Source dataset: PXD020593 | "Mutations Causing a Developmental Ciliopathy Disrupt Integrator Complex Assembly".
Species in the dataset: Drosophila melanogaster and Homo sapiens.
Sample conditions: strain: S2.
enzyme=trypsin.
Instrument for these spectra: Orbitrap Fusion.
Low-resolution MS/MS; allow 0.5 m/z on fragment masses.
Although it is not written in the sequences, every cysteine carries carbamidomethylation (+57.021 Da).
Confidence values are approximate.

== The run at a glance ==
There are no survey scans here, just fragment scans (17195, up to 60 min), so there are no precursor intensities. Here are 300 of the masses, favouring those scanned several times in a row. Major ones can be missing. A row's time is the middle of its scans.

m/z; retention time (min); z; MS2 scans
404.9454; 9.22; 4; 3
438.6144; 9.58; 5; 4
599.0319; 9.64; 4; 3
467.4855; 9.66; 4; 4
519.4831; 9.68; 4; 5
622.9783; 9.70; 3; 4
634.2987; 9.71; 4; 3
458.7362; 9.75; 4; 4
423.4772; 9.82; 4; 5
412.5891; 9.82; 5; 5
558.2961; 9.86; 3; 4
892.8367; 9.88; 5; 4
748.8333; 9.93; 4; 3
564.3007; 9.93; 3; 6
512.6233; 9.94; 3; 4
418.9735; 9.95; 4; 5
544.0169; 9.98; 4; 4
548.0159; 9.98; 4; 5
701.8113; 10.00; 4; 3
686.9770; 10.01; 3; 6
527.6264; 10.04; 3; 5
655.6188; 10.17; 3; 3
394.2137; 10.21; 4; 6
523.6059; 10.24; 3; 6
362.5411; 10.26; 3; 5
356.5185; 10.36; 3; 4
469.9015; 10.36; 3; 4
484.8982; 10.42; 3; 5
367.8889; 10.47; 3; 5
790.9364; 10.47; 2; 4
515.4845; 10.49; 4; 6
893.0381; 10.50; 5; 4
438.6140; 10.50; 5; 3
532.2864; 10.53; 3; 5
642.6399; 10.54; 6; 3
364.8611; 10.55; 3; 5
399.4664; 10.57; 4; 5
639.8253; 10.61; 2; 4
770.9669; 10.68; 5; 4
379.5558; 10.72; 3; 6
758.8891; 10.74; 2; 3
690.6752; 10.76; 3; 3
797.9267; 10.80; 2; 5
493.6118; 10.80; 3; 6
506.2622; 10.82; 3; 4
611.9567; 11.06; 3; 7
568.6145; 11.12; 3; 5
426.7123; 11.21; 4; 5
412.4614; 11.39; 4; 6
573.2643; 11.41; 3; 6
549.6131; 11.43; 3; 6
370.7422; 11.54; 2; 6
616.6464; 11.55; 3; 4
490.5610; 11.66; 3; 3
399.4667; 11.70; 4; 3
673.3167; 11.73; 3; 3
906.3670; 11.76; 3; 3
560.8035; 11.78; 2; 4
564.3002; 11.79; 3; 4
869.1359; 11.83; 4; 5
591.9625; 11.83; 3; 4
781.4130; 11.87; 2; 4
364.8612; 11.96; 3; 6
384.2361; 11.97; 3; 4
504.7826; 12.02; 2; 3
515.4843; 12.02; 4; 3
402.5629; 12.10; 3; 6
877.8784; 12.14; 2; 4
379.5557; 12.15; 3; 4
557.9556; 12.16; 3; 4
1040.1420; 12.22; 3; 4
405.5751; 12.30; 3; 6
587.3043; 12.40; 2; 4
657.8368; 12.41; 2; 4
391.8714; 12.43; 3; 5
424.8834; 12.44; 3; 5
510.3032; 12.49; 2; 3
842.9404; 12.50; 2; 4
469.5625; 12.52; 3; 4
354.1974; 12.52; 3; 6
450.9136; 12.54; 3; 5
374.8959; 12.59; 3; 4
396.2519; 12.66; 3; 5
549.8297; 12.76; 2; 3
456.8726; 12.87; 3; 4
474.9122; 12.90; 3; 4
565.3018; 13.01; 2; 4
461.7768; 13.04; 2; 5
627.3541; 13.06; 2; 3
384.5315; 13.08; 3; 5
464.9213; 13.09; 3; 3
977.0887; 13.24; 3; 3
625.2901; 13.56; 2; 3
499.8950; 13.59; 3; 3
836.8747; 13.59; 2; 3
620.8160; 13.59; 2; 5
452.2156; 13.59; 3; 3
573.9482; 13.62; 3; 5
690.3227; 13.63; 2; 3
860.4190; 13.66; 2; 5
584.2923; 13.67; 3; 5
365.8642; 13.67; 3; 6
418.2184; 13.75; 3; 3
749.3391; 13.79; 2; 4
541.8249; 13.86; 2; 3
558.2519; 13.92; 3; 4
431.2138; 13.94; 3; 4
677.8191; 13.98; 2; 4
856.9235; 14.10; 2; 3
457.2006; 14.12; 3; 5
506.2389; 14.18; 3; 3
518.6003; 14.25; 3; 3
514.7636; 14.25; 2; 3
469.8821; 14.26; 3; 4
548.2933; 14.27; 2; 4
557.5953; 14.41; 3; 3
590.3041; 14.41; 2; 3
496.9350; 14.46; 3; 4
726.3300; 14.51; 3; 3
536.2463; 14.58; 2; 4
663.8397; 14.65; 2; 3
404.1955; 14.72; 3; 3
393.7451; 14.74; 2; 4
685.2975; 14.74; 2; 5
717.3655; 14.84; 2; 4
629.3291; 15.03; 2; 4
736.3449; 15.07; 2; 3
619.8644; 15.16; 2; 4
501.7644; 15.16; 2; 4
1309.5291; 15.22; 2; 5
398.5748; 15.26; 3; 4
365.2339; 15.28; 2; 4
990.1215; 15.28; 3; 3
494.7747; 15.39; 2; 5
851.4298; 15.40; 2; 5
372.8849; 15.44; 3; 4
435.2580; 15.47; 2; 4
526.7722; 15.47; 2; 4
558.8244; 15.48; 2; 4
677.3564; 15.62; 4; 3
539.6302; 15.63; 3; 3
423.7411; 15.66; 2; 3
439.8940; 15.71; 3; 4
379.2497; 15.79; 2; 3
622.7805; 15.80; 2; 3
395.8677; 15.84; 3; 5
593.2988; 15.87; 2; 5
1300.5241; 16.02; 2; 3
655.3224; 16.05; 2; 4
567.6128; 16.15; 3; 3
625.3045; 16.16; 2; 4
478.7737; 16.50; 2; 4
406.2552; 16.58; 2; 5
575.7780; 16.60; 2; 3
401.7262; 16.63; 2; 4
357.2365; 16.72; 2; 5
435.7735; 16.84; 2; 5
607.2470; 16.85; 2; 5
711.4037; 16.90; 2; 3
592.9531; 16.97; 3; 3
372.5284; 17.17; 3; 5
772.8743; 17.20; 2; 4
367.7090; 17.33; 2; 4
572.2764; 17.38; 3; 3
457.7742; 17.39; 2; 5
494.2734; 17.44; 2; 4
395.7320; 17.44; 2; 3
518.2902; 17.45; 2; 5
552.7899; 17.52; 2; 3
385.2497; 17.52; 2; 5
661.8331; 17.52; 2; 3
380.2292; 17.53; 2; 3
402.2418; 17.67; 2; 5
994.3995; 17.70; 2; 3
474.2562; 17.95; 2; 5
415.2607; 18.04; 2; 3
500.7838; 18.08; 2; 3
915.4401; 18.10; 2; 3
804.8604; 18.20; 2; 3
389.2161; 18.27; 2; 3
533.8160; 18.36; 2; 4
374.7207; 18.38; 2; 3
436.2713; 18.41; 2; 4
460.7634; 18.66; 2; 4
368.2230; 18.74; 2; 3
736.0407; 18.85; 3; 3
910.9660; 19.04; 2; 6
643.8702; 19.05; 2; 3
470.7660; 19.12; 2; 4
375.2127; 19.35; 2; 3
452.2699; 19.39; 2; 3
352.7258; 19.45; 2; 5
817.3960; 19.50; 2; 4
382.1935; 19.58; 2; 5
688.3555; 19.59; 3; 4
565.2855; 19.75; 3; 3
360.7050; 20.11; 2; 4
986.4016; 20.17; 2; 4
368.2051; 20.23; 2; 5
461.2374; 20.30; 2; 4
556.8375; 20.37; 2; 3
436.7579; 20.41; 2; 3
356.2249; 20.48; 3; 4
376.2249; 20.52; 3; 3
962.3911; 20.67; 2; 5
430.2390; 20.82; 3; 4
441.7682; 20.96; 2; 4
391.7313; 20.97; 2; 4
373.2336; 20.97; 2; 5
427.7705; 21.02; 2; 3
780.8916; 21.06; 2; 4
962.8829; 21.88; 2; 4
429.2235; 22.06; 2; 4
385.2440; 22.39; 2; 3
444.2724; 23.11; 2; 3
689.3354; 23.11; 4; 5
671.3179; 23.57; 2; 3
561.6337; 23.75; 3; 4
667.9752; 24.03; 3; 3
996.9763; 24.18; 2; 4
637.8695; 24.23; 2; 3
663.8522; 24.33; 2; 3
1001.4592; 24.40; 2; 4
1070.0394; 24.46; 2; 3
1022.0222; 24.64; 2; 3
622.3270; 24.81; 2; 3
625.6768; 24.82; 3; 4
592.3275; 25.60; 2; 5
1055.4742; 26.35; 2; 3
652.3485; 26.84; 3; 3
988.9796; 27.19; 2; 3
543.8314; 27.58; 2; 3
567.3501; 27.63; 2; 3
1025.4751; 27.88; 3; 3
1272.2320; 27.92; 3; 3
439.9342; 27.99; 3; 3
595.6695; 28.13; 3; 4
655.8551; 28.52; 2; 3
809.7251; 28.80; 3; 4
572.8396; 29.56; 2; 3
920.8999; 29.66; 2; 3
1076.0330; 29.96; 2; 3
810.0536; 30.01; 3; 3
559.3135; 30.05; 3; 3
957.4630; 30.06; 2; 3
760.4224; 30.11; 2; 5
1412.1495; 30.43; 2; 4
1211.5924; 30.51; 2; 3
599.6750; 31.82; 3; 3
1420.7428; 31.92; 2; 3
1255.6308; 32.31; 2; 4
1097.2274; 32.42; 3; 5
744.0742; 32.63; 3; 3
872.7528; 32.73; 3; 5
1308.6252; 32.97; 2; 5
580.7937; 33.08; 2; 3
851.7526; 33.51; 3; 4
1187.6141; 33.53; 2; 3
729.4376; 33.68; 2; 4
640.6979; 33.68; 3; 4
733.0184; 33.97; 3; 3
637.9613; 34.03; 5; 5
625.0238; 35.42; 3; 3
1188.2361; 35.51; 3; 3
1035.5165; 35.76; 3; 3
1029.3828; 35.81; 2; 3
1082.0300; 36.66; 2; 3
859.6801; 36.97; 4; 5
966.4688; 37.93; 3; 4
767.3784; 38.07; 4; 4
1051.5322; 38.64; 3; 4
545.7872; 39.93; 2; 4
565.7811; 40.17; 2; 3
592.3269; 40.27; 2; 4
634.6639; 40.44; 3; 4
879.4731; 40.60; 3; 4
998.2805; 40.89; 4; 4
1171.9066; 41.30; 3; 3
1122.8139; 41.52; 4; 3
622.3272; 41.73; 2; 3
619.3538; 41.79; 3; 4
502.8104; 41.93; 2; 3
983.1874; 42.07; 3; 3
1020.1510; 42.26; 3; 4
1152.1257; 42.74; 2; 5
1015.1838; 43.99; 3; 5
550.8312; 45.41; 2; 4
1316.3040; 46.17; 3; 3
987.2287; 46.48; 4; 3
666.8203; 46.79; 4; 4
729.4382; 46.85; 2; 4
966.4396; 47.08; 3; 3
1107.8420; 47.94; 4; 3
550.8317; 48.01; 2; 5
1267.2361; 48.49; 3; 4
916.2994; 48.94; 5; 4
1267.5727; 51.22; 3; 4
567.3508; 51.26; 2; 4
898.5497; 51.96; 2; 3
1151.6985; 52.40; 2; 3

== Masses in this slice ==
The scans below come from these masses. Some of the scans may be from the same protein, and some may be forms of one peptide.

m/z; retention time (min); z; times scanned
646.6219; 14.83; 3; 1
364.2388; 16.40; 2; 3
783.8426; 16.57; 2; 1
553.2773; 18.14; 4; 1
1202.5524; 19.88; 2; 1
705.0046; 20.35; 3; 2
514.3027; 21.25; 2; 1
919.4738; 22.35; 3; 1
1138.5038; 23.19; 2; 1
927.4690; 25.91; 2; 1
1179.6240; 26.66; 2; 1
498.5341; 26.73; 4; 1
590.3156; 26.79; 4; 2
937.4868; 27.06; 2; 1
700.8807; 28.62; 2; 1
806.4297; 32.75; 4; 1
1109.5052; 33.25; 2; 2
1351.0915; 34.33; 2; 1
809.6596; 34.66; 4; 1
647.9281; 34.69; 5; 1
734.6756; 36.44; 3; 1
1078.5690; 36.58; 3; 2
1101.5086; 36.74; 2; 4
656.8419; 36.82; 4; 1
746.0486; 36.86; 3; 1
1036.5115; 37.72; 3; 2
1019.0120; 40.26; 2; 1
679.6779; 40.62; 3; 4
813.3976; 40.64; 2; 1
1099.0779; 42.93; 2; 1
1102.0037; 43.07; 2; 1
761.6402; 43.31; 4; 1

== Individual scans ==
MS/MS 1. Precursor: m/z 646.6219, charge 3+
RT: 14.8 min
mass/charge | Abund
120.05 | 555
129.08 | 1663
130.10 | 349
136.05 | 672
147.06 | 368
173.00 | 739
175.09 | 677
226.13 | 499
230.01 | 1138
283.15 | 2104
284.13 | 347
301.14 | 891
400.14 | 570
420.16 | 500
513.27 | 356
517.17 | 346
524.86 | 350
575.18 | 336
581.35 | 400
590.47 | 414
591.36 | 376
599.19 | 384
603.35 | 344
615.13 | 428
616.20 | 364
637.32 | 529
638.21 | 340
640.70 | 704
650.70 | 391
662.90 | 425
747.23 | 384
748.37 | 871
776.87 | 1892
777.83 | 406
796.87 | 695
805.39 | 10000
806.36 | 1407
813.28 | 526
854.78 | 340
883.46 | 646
Best match: GDGVGGGNYLNNERDNMR, secure, 99%
What each peak is: immonium Y = 136.05 | b2 = 173.00 | y1 = 175.09 | b3 = 230.01 | a4 = 301.14 | y3 = 420.16 | y4-H2O = 517.17 | y9^2 = 581.35 | y10^2 = 662.90 | y12^2 = 748.37 | y13^2 = 776.87 | y14^2 = 805.39 | y15^2 = 854.78 | y16^2 = 883.46

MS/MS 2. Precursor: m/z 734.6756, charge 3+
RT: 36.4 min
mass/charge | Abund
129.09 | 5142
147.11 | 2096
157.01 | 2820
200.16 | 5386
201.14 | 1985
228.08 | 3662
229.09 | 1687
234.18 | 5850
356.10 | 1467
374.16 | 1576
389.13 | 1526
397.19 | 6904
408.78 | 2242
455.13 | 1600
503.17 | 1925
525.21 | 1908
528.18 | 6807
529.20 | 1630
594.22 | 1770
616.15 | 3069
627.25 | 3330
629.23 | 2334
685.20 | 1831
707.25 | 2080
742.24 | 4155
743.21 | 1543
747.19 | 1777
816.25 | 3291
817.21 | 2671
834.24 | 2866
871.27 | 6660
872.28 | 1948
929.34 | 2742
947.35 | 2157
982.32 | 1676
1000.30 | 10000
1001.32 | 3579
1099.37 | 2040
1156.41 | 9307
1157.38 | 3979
Best match: NLDCIMSIVGVEEDVMYSK, secure, 99%
What each peak is: y1-H2O = 129.09 | y1 = 147.11 | a2 = 200.16 | b2 = 228.08 | y2 = 234.18 | b6^2 = 374.16 | y3 = 397.19 | b4 = 503.17 | y4 = 528.18 | y4 iso1 = 529.20 | b5 = 616.15 | y5 = 627.25 | y12^2 = 685.20 | y6 = 742.24 | y6 iso1 = 743.21 | b6 = 747.19 | b7-H2O = 816.25 | b7 = 834.24 | y7 = 871.27 | y7 iso1 = 872.28 | b8-H2O = 929.34 | b8 = 947.35 | y8-H2O = 982.32 | y8 = 1000.30 | y8 iso1 = 1001.32 | y9 = 1099.37 | y10 = 1156.41 | y10 iso1 = 1157.38

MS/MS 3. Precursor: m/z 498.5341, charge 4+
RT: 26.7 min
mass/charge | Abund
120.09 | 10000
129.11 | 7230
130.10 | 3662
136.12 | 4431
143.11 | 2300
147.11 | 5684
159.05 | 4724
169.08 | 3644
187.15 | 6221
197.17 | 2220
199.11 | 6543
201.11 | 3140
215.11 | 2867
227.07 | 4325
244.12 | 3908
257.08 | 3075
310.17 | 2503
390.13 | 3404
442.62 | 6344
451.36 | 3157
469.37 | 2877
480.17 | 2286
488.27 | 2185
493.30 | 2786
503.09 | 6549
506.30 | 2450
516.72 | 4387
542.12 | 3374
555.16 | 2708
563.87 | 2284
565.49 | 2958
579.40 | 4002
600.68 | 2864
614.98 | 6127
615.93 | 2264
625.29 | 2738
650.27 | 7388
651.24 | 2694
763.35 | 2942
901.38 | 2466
Best match: LLTLVSHHMPVLFLNEK, secure, 99%
What each peak is: immonium F = 120.09 | y1-H2O = 129.11 | y1 = 147.11 | a2 = 199.11 | b2 = 227.07 | b3-H2O = 310.17 | y3 = 390.13 | b8^2 = 451.36 | y8^2 = 480.17 | y4 = 503.09 | b9^2 = 516.72 | b10^2 = 565.49 | b11^2 = 614.98 | y5 = 650.27 | y5 iso1 = 651.24 | y6 = 763.35 | b8 = 901.38

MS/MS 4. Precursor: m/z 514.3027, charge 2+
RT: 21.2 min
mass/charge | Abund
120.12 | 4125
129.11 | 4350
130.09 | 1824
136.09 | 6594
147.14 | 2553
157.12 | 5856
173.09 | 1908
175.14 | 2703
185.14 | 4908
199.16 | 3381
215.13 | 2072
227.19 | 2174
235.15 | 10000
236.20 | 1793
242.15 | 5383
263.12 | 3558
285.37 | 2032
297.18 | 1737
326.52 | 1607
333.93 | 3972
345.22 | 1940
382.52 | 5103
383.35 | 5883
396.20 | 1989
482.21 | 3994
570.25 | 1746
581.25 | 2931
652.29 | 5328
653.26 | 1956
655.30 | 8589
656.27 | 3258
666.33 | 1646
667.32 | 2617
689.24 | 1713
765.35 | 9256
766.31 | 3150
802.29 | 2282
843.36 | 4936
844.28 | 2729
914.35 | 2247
Best match: LAGMPQGIIK, secure, 99%
What each peak is: y1-H2O = 129.11 | y1 = 147.14 | a2 = 157.12 | b2 = 185.14 | b3 = 242.15 | a4 = 345.22 | a6 = 570.25 | b6-NH3 = 581.25 | b7 or y6 = 655.30 | y8 = 843.36 | y8 iso1 = 844.28 | y9 = 914.35

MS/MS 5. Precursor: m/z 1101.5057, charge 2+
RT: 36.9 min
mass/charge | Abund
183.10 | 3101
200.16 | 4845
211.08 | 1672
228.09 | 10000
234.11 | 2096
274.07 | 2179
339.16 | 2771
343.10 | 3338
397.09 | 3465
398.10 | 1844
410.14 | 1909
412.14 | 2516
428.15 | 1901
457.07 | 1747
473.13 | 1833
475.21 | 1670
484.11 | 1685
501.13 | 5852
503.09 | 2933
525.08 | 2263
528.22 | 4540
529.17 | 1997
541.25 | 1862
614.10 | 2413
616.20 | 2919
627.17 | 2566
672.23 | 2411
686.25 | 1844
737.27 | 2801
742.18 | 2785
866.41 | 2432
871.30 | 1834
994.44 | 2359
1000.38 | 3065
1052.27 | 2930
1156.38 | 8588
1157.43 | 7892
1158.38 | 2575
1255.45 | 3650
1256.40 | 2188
Same neutral mass as scan 2, at another charge and at about the same time. Recurring here: that scan's y2, y3, y4, y5, y6, y7, y8 and y10.
Best match: NLDCIMSIVGVEEDVMYSK, secure, 99%
What each peak is: a2 = 200.16 | b2-NH3 = 211.08 | b2 = 228.09 | y2 = 234.11 | b3 = 343.10 | y3 = 397.09 | b4 = 503.09 | y4 = 528.22 | y4 iso1 = 529.17 | y9-H2O^2 = 541.25 | b5 = 616.20 | y5 = 627.17 | y6 = 742.18 | y7 = 871.30 | y8 = 1000.38 | y10 = 1156.38 | y10 iso1 = 1157.43 | y11 = 1255.45 | y11 iso1 = 1256.40

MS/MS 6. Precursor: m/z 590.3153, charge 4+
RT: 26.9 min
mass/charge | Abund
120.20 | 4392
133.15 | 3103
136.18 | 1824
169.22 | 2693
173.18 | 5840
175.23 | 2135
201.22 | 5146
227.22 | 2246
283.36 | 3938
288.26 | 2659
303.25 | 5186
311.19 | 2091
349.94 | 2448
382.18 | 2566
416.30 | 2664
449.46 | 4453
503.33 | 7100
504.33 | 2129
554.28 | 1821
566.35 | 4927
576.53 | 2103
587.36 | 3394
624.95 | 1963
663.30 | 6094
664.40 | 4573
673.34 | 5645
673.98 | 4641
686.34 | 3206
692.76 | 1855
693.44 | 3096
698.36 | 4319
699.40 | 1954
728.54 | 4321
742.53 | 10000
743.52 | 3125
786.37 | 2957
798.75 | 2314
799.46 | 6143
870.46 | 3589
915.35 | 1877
Best match: FSAVADKNPLHFGVIVCSLGAR, probable, 90%
What each peak is: immonium F = 120.20 | y1 = 175.23 | b3-H2O = 288.26 | y3 = 303.25 | y7^2 = 382.18 | y4 = 416.30 | y5 = 503.33 | y5 iso1 = 504.33 | b16^3 = 566.35 | y6 = 663.30 | b19^3 = 686.34 | b13^2 = 692.76 | b14^2 = 742.53 | b15^2 = 798.75

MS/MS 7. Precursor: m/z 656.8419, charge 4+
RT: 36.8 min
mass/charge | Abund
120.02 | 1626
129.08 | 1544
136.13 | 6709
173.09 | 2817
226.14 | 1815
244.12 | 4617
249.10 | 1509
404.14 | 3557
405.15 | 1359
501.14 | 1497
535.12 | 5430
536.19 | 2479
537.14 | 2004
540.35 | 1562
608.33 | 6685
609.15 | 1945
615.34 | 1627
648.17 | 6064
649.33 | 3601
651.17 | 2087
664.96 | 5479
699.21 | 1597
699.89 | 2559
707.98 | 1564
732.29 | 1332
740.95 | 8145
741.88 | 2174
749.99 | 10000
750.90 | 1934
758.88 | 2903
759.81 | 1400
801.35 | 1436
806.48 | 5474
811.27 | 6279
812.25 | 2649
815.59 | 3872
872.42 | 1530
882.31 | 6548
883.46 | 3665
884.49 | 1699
Best match: SLTASKFEHVDISTIIAYLMCPK, secure, 99%
What each peak is: immonium F = 120.02 | y1-H2O = 129.08 | immonium Y = 136.13 | a2 = 173.09 | y2-H2O = 226.14 | y2 = 244.12 | y3 = 404.14 | y3 iso1 = 405.15 | b9^2 = 501.14 | y4 = 535.12 | y4 iso1 = 536.19 | b11^2 = 608.33 | y5 = 648.17 | b12^2 = 664.96 | b13-H2O^2 = 699.21 | b20^3 = 740.95 | b14-H2O^2 = 749.99 | b14^2 = 758.88 | b15-H2O^2 = 806.48 | y6 = 811.27 | b15^2 = 815.59 | y7 = 882.31 | y7 iso1 = 883.46

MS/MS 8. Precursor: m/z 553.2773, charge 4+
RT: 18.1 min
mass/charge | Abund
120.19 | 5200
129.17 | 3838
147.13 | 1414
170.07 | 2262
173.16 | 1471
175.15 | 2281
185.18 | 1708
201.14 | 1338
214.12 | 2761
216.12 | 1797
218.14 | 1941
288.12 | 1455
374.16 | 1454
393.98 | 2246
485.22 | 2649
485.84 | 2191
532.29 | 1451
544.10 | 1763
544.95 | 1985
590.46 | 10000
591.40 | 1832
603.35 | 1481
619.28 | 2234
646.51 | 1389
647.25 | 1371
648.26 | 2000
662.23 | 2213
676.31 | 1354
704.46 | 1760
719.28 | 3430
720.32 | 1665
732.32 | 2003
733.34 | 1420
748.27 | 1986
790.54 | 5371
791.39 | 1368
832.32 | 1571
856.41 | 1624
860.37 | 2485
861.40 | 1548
Best match: VNATNMGDDIPLHLAAAHGHR, secure, 99%
What each peak is: y1 = 175.15 | y3^2 = 185.18 | b2 = 214.12 | y11^3 = 393.98 | y9^2 = 485.22 | y11^2 = 590.46 | y12^2 = 647.25 | y6 = 648.26 | y13^2 or y20^3 = 704.46 | y7 = 719.28 | y7 iso1 = 720.32 | y15^2 = 790.54 | y8 = 832.32 | y16^2 = 856.41

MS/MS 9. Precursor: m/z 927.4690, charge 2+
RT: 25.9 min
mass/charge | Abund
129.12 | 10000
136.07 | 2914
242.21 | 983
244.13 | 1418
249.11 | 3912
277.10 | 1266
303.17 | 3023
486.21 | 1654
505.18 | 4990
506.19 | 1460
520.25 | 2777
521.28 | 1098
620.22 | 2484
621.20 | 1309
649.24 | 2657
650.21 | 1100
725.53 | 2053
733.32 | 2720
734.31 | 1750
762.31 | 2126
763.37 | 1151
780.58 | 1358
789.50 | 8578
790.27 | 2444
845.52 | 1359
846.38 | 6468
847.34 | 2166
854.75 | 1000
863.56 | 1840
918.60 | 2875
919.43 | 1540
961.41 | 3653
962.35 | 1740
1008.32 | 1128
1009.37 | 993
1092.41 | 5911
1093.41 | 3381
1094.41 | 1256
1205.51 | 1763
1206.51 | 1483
Best match: YLKDEIMDIIDSDRK, secure, 99%
What each peak is: y1-H2O = 129.12 | a2 = 249.11 | b2 = 277.10 | y2 = 303.17 | y4 = 505.18 | y4 iso1 = 506.19 | b4 = 520.25 | b4 iso1 = 521.28 | y5 = 620.22 | y5 iso1 = 621.20 | b5 = 649.24 | b5 iso1 = 650.21 | y12^2 = 725.53 | y6 = 733.32 | b6 = 762.31 | b6 iso1 = 763.37 | y13^2 = 789.50 | y7 = 846.38 | y7 iso1 = 847.34 | parent-H2O^2 = 918.60 | y8 = 961.41 | y8 iso1 = 962.35 | b8 = 1008.32 | y9 = 1092.41 | y9 iso1 = 1093.41 | y10 = 1205.51 | y10 iso1 = 1206.51

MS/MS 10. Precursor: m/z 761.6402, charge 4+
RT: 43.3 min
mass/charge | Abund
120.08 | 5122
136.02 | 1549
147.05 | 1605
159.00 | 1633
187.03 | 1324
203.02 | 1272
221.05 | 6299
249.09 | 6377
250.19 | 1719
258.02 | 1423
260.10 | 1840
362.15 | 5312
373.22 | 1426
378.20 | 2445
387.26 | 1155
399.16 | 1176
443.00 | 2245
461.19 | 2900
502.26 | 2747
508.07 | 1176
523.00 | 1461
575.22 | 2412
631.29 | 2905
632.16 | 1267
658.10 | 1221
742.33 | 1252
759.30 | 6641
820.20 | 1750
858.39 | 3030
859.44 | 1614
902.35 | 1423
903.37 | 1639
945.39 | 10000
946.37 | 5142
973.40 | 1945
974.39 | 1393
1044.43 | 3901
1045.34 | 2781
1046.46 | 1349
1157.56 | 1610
Best match: TFLVNPTEAMQENYTFLVSVQEEILK, secure, 99%
What each peak is: immonium F = 120.08 | immonium Y = 136.02 | y1 = 147.05 | y3^2 = 187.03 | a2 = 221.05 | b2 = 249.09 | y2 = 260.10 | b3 = 362.15 | y3 = 373.22 | b7^2 = 387.26 | b4 = 461.19 | y4 = 502.26 | y9^2 = 523.00 | b5 = 575.22 | y5 = 631.29 | y5 iso1 = 632.16 | y6-NH3 = 742.33 | y6 = 759.30 | b14^2 = 820.20 | y7 = 858.39 | y7 iso1 = 859.44 | b8 = 902.35 | y8 = 945.39 | y8 iso1 = 946.37 | b9 = 973.40 | b9 iso1 = 974.39 | y9 = 1044.43 | y9 iso1 = 1045.34 | y10 = 1157.56

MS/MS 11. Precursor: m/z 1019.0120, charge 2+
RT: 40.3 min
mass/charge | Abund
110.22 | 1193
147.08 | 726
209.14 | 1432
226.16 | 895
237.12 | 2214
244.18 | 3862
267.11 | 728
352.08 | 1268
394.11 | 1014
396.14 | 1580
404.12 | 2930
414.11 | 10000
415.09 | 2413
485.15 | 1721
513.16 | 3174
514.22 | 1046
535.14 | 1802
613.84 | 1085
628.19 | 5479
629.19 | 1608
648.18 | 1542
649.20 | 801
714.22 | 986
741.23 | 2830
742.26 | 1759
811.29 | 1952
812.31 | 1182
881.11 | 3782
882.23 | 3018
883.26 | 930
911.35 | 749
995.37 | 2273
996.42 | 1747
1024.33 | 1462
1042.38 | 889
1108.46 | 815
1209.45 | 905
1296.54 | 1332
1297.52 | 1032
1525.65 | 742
Relative to scan 7, the neutral mass is about 587.33 Da lighter. The peaks in common include scan 7's y2, y3, y4, y5 and y6.
Best match: FEHVDISTIIAYLMCPK, secure, 99%
What each peak is: y1 = 147.08 | y2-H2O = 226.16 | y2 = 244.18 | b3-H2O = 396.14 | y3 = 404.12 | b3 = 414.11 | b3 iso1 = 415.09 | a4 = 485.15 | b4 = 513.16 | b4 iso1 = 514.22 | y4 = 535.14 | b11^2 = 613.84 | b5 = 628.19 | b5 iso1 = 629.19 | y5 = 648.18 | y5 iso1 = 649.20 | b6 = 741.23 | b6 iso1 = 742.26 | y6 = 811.29 | y6 iso1 = 812.31 | y15^2 = 881.11 | b8-H2O = 911.35 | y8 = 995.37 | y8 iso1 = 996.42 | b9-H2O = 1024.33 | b9 = 1042.38 | y9 = 1108.46 | y10 = 1209.45 | y11 = 1296.54 | y11 iso1 = 1297.52

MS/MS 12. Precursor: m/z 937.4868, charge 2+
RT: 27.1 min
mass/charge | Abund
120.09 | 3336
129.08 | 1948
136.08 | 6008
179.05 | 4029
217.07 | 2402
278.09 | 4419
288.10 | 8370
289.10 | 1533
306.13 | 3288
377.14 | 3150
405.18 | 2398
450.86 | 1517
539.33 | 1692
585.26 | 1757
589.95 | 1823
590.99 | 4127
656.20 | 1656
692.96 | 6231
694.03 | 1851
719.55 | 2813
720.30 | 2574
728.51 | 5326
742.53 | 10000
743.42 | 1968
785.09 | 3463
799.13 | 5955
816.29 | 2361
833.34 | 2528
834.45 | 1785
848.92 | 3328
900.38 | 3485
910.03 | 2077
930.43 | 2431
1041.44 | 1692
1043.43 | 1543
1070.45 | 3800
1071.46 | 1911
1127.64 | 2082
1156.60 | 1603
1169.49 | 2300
Compared with scan 6, this peptide measures about 484.27 Da lighter. The peaks in common include that scan's b13^2, b14^2 and b15^2. Moved by the same mass: that scan's y6 to 179.05 (y1 here).
Best match: FSAVADKNPLHFGVIVC, secure, 99%
What each peak is: y1 = 179.05 | b2-H2O = 217.07 | y2 or a3 = 278.09 | b3-H2O = 288.10 | b3 = 306.13 | a4 = 377.14 | b4 = 405.18 | b11^2 = 590.99 | b13^2 = 692.96 | b14^2 = 742.53 | y14^2 = 785.09 | b15^2 = 799.13 | b8-NH3 = 816.29 | b8 = 833.34 | b9 = 930.43 | y9 = 1041.44 | b10 = 1043.43

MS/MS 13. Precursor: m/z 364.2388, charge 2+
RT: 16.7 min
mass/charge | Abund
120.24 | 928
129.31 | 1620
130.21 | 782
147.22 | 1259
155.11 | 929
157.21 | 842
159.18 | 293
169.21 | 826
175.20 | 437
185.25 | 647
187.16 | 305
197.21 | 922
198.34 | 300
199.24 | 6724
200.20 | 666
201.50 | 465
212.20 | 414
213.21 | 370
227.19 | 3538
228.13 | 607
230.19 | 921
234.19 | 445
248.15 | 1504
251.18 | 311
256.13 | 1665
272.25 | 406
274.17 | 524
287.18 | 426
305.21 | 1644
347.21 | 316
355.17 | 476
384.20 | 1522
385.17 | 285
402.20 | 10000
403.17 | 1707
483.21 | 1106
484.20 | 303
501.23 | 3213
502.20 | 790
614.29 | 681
Best match: LLVPGTK, secure, 99%
What each peak is: y1 = 147.22 | a2 = 199.24 | b2 = 227.19 | y2-H2O = 230.19 | y2 = 248.15 | y5^2 = 251.18 | y3-H2O = 287.18 | y3 = 305.21 | y4-H2O = 384.20 | y4 = 402.20 | y4 iso1 = 403.17 | y5-H2O = 483.21 | y5 = 501.23 | y5 iso1 = 502.20 | y6 = 614.29

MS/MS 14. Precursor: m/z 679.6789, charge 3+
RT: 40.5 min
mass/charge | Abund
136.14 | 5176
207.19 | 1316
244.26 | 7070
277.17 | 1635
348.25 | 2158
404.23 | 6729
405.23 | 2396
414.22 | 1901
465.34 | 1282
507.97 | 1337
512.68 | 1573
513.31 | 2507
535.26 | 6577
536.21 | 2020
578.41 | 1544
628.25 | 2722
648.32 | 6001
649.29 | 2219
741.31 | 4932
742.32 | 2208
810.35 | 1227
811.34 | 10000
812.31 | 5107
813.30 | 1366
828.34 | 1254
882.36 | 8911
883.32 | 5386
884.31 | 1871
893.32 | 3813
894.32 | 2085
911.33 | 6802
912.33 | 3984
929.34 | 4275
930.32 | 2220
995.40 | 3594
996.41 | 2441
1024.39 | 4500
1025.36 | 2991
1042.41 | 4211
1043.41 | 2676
Same neutral mass as scan 11, in a different charge state and at about the same time. The peaks in common include that scan's b6, b9, y2, y3, y4, y5, y6 and y8.
Best match: FEHVDISTIIAYLMCPK, secure, 99%
What each peak is: immonium Y = 136.14 | y2 = 244.26 | b2 = 277.17 | y3 = 404.23 | y3 iso1 = 405.23 | b3 = 414.22 | b8^2 = 465.34 | b9-H2O^2 = 512.68 | b4 = 513.31 | y4 = 535.26 | y4 iso1 = 536.21 | b10^2 = 578.41 | b5 = 628.25 | y5 = 648.32 | y5 iso1 = 649.29 | b6 = 741.31 | b6 iso1 = 742.32 | b7-H2O = 810.35 | y6 = 811.34 | y6 iso1 = 812.31 | b7 = 828.34 | y7 = 882.36 | y7 iso1 = 883.32 | b8 = 929.34 | b8 iso1 = 930.32 | y8 = 995.40 | y8 iso1 = 996.41 | b9 = 1042.41 | b9 iso1 = 1043.41

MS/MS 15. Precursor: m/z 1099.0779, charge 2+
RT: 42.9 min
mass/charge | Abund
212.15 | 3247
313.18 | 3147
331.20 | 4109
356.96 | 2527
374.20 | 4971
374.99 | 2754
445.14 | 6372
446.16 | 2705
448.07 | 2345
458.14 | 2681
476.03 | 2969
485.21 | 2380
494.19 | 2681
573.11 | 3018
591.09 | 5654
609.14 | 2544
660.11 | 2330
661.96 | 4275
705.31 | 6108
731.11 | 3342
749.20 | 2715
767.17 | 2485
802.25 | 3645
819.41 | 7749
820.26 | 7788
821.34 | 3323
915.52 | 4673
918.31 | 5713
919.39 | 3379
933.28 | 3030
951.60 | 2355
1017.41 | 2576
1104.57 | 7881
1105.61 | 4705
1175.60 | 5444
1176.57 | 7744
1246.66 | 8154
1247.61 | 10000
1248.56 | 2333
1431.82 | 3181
Best match: GTATYDGTAIAASVVNFLANLK, secure, 99%
What each peak is: b4 = 331.20 | y3 = 374.20 | y4 = 445.14 | b5-H2O = 476.03 | b5 = 494.19 | b6-H2O = 591.09 | b6 = 609.14 | y6 = 705.31 | b8-H2O = 749.20 | b8 = 767.17 | y7 = 819.41 | b9-H2O = 820.26 | b9-H2O iso1 = 821.34 | y8 = 918.31 | y8 iso1 = 919.39 | b10-H2O = 933.28 | y9 = 1017.41 | y10 = 1104.57 | y10 iso1 = 1105.61 | y11 = 1175.60 | y12 = 1246.66

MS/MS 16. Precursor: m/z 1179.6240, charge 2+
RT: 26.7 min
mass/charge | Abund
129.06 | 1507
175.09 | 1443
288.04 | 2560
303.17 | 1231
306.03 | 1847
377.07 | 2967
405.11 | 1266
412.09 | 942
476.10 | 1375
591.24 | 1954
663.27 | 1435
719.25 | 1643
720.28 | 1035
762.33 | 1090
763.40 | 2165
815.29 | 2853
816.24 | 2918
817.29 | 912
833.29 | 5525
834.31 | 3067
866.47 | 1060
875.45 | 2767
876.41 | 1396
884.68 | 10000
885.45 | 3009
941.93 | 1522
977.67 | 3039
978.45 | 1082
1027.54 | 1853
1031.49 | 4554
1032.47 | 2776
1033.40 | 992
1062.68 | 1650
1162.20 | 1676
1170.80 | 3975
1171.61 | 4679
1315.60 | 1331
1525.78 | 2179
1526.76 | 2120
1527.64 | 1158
The same neutral mass as scan 6, in a different charge state and at about the same time. Shared peaks include that scan's y1, y3 and y6.
Best match: FSAVADKNPLHFGVIVCSLGAR, secure, 99%
What each peak is: y1 = 175.09 | b3-H2O = 288.04 | y3 = 303.17 | b3 = 306.03 | a4 = 377.07 | b4 = 405.11 | b5 = 476.10 | b6 = 591.24 | y6 = 663.27 | b7 = 719.25 | y7 = 762.33 | y14^2 = 763.40 | b8-H2O = 815.29 | b8-NH3 = 816.24 | b8-NH3 iso1 = 817.29 | b8 = 833.29 | b8 iso1 = 834.31 | y8 = 875.45 | y8 iso1 = 876.41 | y16^2 = 884.68 | y17^2 = 941.93 | y18^2 = 977.67 | y10 = 1031.49 | y10 iso1 = 1032.47 | y20^2 = 1062.68 | parent-H2O^2 = 1170.80 | parent-NH3^2 = 1171.61 | y12 = 1315.60 | y14 = 1525.78 | y14 iso1 = 1526.76

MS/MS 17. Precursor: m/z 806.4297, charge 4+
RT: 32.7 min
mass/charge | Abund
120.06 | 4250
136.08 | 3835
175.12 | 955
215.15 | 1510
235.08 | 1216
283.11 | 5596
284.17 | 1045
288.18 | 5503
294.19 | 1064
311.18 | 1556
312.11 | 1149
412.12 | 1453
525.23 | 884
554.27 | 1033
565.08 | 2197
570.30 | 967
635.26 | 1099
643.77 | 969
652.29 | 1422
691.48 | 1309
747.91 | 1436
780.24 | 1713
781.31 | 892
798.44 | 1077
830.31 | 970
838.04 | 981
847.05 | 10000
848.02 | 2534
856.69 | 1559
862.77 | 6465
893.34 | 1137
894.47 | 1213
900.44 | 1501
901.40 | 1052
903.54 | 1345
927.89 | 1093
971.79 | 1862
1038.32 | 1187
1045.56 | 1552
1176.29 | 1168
Best match: FYTLIPHNFGVQLPTLIETHQQIEDLR, secure, 99%
What each peak is: immonium F = 120.06 | immonium Y = 136.08 | y1 = 175.12 | a2 = 283.11 | y2 = 288.18 | b2 = 311.18 | b3 = 412.12 | b4 = 525.23 | y14^3 = 565.08 | y9^2 = 570.30 | y11^2 or y18-H2O^3 = 691.48 | y12^2 = 747.91 | y13^2 = 798.44 | y21^3 = 830.31 | y14-H2O^2 = 838.04 | y14^2 = 847.05 | y22^3 = 862.77 | y23^3 = 900.44 | y15^2 = 903.54 | y25^3 = 971.79 | y8 = 1038.32 | y18^2 = 1045.56 | y20^2 = 1176.29

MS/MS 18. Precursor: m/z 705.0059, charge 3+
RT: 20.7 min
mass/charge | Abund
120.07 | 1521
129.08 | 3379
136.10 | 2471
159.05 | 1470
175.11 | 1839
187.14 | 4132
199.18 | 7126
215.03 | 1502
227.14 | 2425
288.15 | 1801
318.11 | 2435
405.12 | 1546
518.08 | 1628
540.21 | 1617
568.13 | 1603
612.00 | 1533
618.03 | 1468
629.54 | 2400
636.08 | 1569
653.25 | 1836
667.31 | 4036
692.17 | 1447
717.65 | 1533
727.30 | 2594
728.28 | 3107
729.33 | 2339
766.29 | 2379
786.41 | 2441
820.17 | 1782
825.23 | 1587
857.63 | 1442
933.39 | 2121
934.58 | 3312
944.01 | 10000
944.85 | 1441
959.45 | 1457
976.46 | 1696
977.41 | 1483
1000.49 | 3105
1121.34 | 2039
Best match: IIGEEHSLLSTLDHCCTK, secure, 99%
What each peak is: y1-H2O = 129.08 | a2 = 199.18 | b2 = 227.14 | b10^2 = 540.21 | y4 = 568.13 | y10^2 = 618.03 | y17^3 = 667.31 | y12^2 = 717.65 | b7 = 766.29 | y13^2 = 786.41 | y6 = 820.17 | y7 or b16^2 = 933.39 | y16^2 = 944.01 | y17^2 = 1000.49 | y9 = 1121.34

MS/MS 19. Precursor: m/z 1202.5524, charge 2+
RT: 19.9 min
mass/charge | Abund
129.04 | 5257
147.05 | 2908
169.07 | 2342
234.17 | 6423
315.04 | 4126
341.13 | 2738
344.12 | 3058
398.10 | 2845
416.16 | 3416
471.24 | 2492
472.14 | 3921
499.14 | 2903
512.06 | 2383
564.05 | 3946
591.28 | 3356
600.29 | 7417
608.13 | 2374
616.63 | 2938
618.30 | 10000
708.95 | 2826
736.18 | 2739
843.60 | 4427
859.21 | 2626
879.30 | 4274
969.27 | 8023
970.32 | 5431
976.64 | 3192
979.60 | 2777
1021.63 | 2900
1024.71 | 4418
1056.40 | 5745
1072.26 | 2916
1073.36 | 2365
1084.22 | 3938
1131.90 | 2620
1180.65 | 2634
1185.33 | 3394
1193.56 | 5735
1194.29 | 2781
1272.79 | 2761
Best match: KADTTTPTANAFESPYTQMDSK, secure, 99%
What each peak is: y1-H2O = 129.04 | y1 = 147.05 | y2 = 234.17 | b3 = 315.04 | b4-H2O = 398.10 | b4 = 416.16 | b5-H2O = 499.14 | b6-H2O = 600.29 | y5 = 608.13 | b6 = 618.30 | a9 = 859.21 | y8 = 969.27 | y8 iso1 = 970.32 | y9 = 1056.40 | b11 = 1072.26 | b11 iso1 = 1073.36 | y10 = 1185.33 | parent-H2O^2 = 1193.56

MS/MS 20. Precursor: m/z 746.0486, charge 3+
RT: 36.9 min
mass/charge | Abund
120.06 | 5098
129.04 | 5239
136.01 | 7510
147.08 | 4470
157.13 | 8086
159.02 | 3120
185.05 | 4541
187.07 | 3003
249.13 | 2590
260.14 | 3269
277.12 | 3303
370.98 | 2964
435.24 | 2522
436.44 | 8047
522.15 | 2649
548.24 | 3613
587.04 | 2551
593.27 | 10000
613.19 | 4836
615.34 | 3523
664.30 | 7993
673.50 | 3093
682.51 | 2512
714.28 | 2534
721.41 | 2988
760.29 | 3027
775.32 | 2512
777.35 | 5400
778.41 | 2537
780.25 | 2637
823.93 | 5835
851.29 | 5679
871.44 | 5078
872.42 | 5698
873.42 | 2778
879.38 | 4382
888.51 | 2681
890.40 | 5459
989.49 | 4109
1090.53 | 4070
Best match: SQDAEVGDGTTSVVLLAGEFLK, probable, 90%
What each peak is: immonium F = 120.06 | y1-H2O = 129.04 | y1 = 147.08 | y2 = 260.14 | b11-H2O^2 = 522.15 | y5 = 593.27 | b6-NH3 = 613.19 | b13-H2O^2 = 615.34 | y6 = 664.30 | b15-H2O^2 = 721.41 | y15^2 = 775.32 | y7 = 777.35 | y7 iso1 = 778.41 | b18^2 = 851.29 | y8 = 890.40 | y9 = 989.49

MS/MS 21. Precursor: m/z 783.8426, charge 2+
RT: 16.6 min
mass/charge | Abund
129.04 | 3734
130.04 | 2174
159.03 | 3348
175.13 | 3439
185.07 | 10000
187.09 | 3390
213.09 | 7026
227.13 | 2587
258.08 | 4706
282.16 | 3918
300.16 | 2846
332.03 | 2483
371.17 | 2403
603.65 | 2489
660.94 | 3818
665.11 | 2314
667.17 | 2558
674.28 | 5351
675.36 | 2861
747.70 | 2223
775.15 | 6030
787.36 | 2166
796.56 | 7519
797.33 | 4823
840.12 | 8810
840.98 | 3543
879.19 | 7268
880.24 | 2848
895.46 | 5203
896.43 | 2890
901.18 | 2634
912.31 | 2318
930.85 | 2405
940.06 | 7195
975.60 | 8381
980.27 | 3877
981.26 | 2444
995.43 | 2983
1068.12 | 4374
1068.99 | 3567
Best match: VEQTETPDMMTER, probable, 90%
What each peak is: y1 = 175.13 | y5 = 667.17 | parent-H2O^2 = 775.15 | y7 = 879.19 | y7 iso1 = 880.24 | y8 = 980.27 | y8 iso1 = 981.26

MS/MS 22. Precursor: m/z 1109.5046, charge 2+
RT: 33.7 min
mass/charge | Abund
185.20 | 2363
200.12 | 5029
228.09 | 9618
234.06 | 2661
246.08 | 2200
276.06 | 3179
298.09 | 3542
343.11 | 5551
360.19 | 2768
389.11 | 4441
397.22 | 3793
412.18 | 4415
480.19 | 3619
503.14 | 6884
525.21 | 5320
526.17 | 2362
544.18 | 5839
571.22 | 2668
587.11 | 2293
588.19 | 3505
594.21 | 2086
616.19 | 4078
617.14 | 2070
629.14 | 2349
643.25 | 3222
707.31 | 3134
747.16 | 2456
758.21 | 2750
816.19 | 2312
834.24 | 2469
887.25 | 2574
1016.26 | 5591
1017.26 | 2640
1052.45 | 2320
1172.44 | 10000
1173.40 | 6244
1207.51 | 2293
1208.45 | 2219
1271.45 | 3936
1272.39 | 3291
Compared with scan 2, this peptide measures about 15.99 Da heavier. Shared peaks include that scan's b2, b4, b5, b6, b7, y2 and y3. Shifted by that mass: scan 2's y4 to 544.18, y5 to 643.25, y6 to 758.21, y7 to 887.25, y8 to 1016.26.
Best match: NLDCIMSIVGVEEDVM[+15.9949]YSK, secure, 99%
What each peak is: a2 = 200.12 | b2 = 228.09 | y2 = 234.06 | b3 = 343.11 | y3 = 397.22 | b4 = 503.14 | y4 = 544.18 | y10^2 = 587.11 | a5 = 588.19 | b5 = 616.19 | b5 iso1 = 617.14 | y5 = 643.25 | b6 = 747.16 | y6 = 758.21 | b7-H2O = 816.19 | b7 = 834.24 | y7 = 887.25 | y8 = 1016.26 | y8 iso1 = 1017.26 | y18^2 = 1052.45 | y10 = 1172.44 | y10 iso1 = 1173.40 | y11 = 1271.45 | y11 iso1 = 1272.39

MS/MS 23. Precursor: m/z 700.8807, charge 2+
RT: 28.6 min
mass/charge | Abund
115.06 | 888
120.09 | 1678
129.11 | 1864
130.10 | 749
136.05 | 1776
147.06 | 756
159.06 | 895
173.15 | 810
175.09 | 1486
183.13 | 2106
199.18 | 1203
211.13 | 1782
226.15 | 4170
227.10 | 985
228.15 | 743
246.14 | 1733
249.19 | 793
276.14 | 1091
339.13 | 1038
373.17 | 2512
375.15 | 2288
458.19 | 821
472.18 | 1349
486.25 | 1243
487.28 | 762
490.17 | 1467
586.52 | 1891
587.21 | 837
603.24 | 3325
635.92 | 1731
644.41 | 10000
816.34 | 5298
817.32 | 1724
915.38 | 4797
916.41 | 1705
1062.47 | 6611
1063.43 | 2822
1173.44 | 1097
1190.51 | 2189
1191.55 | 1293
Best match: LPQFVNVLDEAR, secure, 99%
What each peak is: immonium F = 120.09 | y1 = 175.09 | a2 = 183.13 | b2 = 211.13 | y2 = 246.14 | b3 = 339.13 | y3 = 375.15 | a4 or y8^2 = 458.19 | y4-H2O = 472.18 | b4 = 486.25 | y4 = 490.17 | y5 = 603.24 | y11^2 = 644.41 | y7 = 816.34 | y7 iso1 = 817.32 | y8 = 915.38 | y8 iso1 = 916.41 | y9 = 1062.47 | y9 iso1 = 1063.43 | y10 = 1190.51 | y10 iso1 = 1191.55

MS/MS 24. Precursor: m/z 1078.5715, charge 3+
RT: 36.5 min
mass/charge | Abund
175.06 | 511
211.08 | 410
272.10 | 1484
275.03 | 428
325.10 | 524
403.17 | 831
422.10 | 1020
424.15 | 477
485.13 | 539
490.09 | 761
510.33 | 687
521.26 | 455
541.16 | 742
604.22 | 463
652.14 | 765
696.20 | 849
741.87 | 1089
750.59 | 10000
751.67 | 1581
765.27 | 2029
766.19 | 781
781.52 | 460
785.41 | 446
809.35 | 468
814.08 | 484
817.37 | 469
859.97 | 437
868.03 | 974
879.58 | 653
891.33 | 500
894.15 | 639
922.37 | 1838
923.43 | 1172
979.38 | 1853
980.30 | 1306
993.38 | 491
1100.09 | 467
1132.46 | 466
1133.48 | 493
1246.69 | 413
Best match: IFSHPNILPIIGACNSPPNLVTISQFMPR, probable, 90%
What each peak is: y1 = 175.06 | y2 = 272.10 | y3 = 403.17 | b4 = 485.13 | y8^2 = 490.09 | b9^2 = 510.33 | b6 = 696.20 | y13^2 = 750.59 | y6 = 765.27 | y6 iso1 = 766.19 | b7 = 809.35 | b16^2 = 868.03 | b8 = 922.37 | b8 iso1 = 923.43 | y8 = 979.38 | y8 iso1 = 980.30 | b10 = 1132.46

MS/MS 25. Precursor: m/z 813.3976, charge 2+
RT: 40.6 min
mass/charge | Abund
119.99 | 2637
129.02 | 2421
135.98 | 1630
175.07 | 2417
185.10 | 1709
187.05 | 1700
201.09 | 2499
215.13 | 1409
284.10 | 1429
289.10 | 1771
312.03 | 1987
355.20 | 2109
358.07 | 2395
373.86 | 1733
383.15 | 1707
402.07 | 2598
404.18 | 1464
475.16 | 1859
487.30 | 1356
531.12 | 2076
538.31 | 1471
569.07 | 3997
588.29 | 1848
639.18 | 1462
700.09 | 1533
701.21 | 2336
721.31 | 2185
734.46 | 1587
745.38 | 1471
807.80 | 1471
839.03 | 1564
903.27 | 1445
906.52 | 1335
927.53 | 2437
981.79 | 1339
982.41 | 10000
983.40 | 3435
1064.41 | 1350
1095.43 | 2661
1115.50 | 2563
Best match: [+42.0106]-MDIELPYLAEYAR, secure, 99%
What each peak is: immonium Y = 135.98 | y1 = 175.07 | b2 = 289.10 | b3 = 402.07 | b4 = 531.12 | y4 = 538.31 | y8 = 982.41 | y8 iso1 = 983.40 | y9 = 1095.43

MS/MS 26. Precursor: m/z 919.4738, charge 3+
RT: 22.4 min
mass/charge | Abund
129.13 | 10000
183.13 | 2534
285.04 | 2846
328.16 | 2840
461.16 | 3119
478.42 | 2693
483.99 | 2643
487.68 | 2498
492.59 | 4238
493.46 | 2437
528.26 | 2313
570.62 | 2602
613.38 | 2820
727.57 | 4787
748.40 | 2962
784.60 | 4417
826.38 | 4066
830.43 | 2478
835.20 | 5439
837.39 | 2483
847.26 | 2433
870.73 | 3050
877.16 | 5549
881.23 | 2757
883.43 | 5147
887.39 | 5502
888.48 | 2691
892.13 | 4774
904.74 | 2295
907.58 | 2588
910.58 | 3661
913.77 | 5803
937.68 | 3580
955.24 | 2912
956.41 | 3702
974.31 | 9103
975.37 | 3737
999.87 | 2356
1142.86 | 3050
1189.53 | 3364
Best match: KNMVFNLHVGISNLTNPEATDKEGK, secure, 99%
What each peak is: y1-H2O = 129.13 | y4 = 461.16 | y9^2 = 487.68 | b8^2 = 492.59 | b10^2 = 570.62 | b13^2 or b20^3 = 727.57 | y7 = 748.40 | b14^2 = 784.60 | b7-NH3 = 830.43 | b15^2 = 835.20 | y16^2 = 837.39 | b7 = 847.26 | y8 = 877.16 | y17^2 = 887.39 | b16^2 = 892.13 | parent-H2O^3 = 913.77 | y18^2 = 955.24 | y9 = 974.31 | y9 iso1 = 975.37 | y21^2 = 1142.86 | y11 = 1189.53

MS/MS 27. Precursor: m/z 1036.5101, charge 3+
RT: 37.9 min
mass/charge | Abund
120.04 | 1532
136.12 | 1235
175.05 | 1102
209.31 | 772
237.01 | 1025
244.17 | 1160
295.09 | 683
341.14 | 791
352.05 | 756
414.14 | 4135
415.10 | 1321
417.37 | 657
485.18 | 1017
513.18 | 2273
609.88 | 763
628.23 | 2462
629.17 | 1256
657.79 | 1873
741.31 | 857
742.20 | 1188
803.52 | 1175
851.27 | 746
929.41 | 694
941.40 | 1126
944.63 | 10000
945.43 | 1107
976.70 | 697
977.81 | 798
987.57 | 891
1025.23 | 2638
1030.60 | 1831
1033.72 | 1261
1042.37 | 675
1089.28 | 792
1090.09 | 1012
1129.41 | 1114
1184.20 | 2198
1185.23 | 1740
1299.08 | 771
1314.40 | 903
Against scan 14, the neutral mass is about 1070.49 Da heavier. The peaks in common include scan 14's b3, b4, b5, b6, b8 and b9.
Best match: FEHVDISTIIAYLMCPKDESEINNIR, secure, 99%
What each peak is: immonium F = 120.04 | immonium Y = 136.12 | y1 = 175.05 | b3 = 414.14 | b3 iso1 = 415.10 | a4 = 485.18 | b4 = 513.18 | b5 = 628.23 | b5 iso1 = 629.17 | y11^2 = 657.79 | b6 = 741.31 | y13^2 = 803.52 | b8 = 929.41 | y15^2 = 941.40 | y24^3 = 944.63 | y25^3 = 987.57 | parent-H2O^3 = 1030.60 | y17^2 = 1033.72 | b9 = 1042.37 | y18^2 = 1090.09 | y20^2 = 1184.20

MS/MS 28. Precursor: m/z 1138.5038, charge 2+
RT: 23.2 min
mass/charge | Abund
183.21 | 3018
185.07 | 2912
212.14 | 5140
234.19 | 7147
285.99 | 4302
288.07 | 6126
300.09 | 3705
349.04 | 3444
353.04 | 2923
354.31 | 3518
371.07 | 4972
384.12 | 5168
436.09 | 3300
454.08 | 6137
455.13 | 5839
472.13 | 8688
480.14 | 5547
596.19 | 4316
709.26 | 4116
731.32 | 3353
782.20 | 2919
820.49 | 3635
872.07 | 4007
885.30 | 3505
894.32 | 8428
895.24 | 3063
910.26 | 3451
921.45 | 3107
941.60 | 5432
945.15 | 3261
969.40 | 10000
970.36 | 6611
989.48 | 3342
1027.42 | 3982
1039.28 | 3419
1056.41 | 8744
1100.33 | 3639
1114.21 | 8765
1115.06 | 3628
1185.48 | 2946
Against scan 19, the neutral mass is about 128.10 Da lighter. Shared peaks include that scan's y2, y8, y9 and y10. Shifted by that mass: that scan's b4 to 288.07 (b3 here), y5 to 480.14 (y4 here).
Best match: ADTTTPTANAFESPYTQMDSK, secure, 99%
What each peak is: y2 = 234.19 | b3 = 288.07 | y3 = 349.04 | b4-H2O = 371.07 | b5-H2O = 472.13 | y4 = 480.14 | y6 = 709.26 | a8 = 731.32 | y16^2 = 894.32 | y8 = 969.40 | y8 iso1 = 970.36 | y9 = 1056.41 | y10 = 1185.48

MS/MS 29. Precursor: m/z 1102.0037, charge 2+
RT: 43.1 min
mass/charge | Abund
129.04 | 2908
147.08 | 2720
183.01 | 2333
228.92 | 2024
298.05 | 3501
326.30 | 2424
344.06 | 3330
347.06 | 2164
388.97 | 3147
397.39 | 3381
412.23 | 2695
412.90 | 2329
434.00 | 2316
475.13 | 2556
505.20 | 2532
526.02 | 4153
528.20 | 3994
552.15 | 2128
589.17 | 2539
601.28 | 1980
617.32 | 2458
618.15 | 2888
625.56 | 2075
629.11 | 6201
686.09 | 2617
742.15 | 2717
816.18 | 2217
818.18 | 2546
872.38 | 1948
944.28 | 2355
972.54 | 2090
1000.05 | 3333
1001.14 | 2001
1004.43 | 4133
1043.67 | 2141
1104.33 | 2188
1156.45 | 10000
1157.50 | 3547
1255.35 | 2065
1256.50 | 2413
Compared with scan 2, the neutral mass is about 0.99 Da heavier. Shared peaks include scan 2's y1, y3, y4, y6, y8 and y10.
Best match: N[+0.9840]LDCIMSIVGVEEDVMYSK, probable, 95%
What each peak is: y1-H2O = 129.04 | y1 = 147.08 | b2 = 228.92 | b3 = 344.06 | y3 = 397.39 | y4 = 528.20 | a5 = 589.17 | b5 = 617.32 | y6 = 742.15 | b7-NH3 = 818.18 | y8 = 1000.05 | y8 iso1 = 1001.14 | b10 = 1104.33 | y10 = 1156.45 | y10 iso1 = 1157.50 | y11 = 1255.35

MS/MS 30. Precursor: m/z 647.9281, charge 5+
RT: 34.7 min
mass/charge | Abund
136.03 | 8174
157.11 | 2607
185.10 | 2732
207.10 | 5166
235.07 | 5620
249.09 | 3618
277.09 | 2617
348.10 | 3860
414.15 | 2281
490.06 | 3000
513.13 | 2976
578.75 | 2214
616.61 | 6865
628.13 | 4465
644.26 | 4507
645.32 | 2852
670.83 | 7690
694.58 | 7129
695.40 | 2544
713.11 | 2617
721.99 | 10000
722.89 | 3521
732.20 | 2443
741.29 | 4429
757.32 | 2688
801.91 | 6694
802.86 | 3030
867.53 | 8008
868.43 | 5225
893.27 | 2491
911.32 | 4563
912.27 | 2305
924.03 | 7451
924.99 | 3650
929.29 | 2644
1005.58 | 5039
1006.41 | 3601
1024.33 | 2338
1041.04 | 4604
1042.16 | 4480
Compared with scan 27, this peptide measures about 128.10 Da heavier. The peaks in common include that scan's b3, b4, b5, b6 and b8. Moved by the same mass, divided by the ion's charge: that scan's y11^2 to 721.99 (y12^2 here), y13^2 to 867.53 (y14^2 here), y15^2 to 1005.58 (y16^2 here).
Best match: FEHVDISTIIAYLMCPKDESEINNIRK, secure, 99%
What each peak is: immonium Y = 136.03 | a2 = 249.09 | b2 = 277.09 | b3 = 414.15 | b4 = 513.13 | y14^3 or b10^2 = 578.75 | b5 = 628.13 | y5 = 644.26 | y16^3 = 670.83 | y17^3 = 694.58 | y12^2 = 721.99 | y18^3 = 732.20 | b6 = 741.29 | y6 = 757.32 | y13^2 = 801.91 | y14^2 = 867.53 | b8-H2O = 911.32 | b8-H2O iso1 = 912.27 | y15^2 = 924.03 | b8 = 929.29 | y16^2 = 1005.58 | b9-H2O or y26-H2O^3 = 1024.33 | y17^2 = 1041.04

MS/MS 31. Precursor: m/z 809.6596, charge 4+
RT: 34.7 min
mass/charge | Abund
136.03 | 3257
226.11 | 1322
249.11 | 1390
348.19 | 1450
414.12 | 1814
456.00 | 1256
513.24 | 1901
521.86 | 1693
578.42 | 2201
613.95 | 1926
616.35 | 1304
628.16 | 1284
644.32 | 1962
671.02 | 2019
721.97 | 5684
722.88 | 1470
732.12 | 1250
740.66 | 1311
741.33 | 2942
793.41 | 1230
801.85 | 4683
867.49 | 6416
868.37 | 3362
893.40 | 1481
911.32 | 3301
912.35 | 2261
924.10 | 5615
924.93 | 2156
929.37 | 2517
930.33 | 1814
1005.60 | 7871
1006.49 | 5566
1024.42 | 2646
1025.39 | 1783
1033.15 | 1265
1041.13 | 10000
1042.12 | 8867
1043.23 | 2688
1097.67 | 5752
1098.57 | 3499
The same neutral mass as scan 30, in a different charge state and at about the same time. The peaks in common include that scan's y5, y12^2, y13^2, y14^2, y15^2, y16^2, y17^2 and y18^3.
Best match: FEHVDISTIIAYLMCPKDESEINNIRK, secure, 99%
What each peak is: immonium Y = 136.03 | a2 = 249.11 | b3 = 414.12 | b4 = 513.24 | b9^2 = 521.86 | b10^2 = 578.42 | b11^2 = 613.95 | y15^3 = 616.35 | b5 = 628.16 | y5 = 644.32 | y12^2 = 721.97 | y18^3 = 732.12 | b6 = 741.33 | y13^2 = 801.85 | y14^2 = 867.49 | b8-H2O = 911.32 | b8-H2O iso1 = 912.35 | y15^2 = 924.10 | b8 = 929.37 | b8 iso1 = 930.33 | y16^2 = 1005.60 | y17^2 = 1041.13 | y18^2 = 1097.67

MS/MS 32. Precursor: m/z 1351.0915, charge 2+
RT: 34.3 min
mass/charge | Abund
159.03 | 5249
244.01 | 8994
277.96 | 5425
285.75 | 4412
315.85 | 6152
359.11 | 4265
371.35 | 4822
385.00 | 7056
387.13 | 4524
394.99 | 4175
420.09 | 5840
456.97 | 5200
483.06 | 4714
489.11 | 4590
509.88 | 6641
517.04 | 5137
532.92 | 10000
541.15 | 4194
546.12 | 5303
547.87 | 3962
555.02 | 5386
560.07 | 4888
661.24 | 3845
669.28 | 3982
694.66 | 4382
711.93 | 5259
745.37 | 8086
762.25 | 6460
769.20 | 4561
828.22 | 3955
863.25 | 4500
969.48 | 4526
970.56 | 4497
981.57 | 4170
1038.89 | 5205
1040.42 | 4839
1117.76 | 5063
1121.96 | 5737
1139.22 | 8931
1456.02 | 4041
Best match: SELGWFASGEDMPGFQSLADDDQAK, uncertain, 60%
What each peak is: immonium W = 159.03 | b4 = 387.13 | y7 = 762.25

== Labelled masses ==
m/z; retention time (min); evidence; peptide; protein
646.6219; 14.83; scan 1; GDGVGGGNYLNNERDNMR; U2af38
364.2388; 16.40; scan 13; LLVPGTK; dre4
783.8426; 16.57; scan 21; VEQTETPDMMTER; Msh6
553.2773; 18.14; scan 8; VNATNMGDDIPLHLAAAHGHR; Ilk
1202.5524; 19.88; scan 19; KADTTTPTANAFESPYTQMDSK; fs(1)h
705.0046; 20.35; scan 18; IIGEEHSLLSTLDHCCTK; Msh6
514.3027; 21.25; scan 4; LAGMPQGIIK; Msh6
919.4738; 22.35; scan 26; KNMVFNLHVGISNLTNPEATDKEGK; dre4
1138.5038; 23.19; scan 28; ADTTTPTANAFESPYTQMDSK; fs(1)h
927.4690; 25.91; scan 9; YLKDEIMDIIDSDRK; dre4
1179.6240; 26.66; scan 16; FSAVADKNPLHFGVIVCSLGAR; dre4
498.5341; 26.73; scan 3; LLTLVSHHMPVLFLNEK; Msh6
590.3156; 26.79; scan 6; FSAVADKNPLHFGVIVCSLGAR; dre4
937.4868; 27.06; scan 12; FSAVADKNPLHFGVIVC; dre4
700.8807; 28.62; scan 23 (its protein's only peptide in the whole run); LPQFVNVLDEAR; RE36666p (Q9VMZ9) (rests on one peptide)
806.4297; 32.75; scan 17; FYTLIPHNFGVQLPTLIETHQQIEDLR; Parp
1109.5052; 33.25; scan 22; NLDCIMSIVGVEEDVM[+15.9949]YSK; dre4
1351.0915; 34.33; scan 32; SELGWFASGEDMPGFQSLADDDQAK (uncertain); Parp, if the peptide is right
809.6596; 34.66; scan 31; FEHVDISTIIAYLMCPKDESEINNIRK; dre4
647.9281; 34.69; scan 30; FEHVDISTIIAYLMCPKDESEINNIRK; dre4
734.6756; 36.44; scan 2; NLDCIMSIVGVEEDVMYSK; dre4
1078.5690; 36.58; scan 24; IFSHPNILPIIGACNSPPNLVTISQFMPR; Ilk
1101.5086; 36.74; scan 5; NLDCIMSIVGVEEDVMYSK; dre4
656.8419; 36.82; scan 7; SLTASKFEHVDISTIIAYLMCPK; dre4
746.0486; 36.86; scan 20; SQDAEVGDGTTSVVLLAGEFLK; CCT7
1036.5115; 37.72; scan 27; FEHVDISTIIAYLMCPKDESEINNIR; dre4
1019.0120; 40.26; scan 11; FEHVDISTIIAYLMCPK; dre4
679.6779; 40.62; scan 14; FEHVDISTIIAYLMCPK; dre4
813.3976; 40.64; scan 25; [+42.0106]-MDIELPYLAEYAR; Parp
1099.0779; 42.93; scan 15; GTATYDGTAIAASVVNFLANLK; Msh6
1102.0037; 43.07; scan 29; N[+0.9840]LDCIMSIVGVEEDVMYSK; dre4
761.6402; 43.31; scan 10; TFLVNPTEAMQENYTFLVSVQEEILK; dre4

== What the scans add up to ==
- Scans 2, 5, 6, 7, 9, 10, 11, 12, 13, 14, 16, 22, 26, 27, 29, 30 and 31: 11 peptides of FACT complex subunit spt16 (dre4, Q8IRG6). These scans cover residues 35-53, 154-186, 198-212, 258-279, 290-322 and 374-398 of its 1083 residues.
- Scans 3, 4, 15, 18 and 21: 5 peptides of Probable DNA mismatch repair protein Msh6 (Msh6, Q9VUM0). These scans cover residues 338-350, 433-449, 591-608, 1042-1063 and 1129-1138 of its 1190 residues.
- Scans 8 and 24: 2 peptides of Integrin linked kinase, isoform A (Ilk, Q9V400). These scans cover residues 60-80 and 243-271 of its 448 residues.
- Scans 17 and 25: 2 peptides of Poly [ADP-ribose] polymerase (Parp, P35875). These scans cover residues 1-13 and 718-744 of its 994 residues. Scan 32 may belong here too.
- Scans 19 and 28: 2 peptides of Homeotic protein female sterile (fs(1)h, P13709). These scans cover residues 401-422 of its 2038 residues.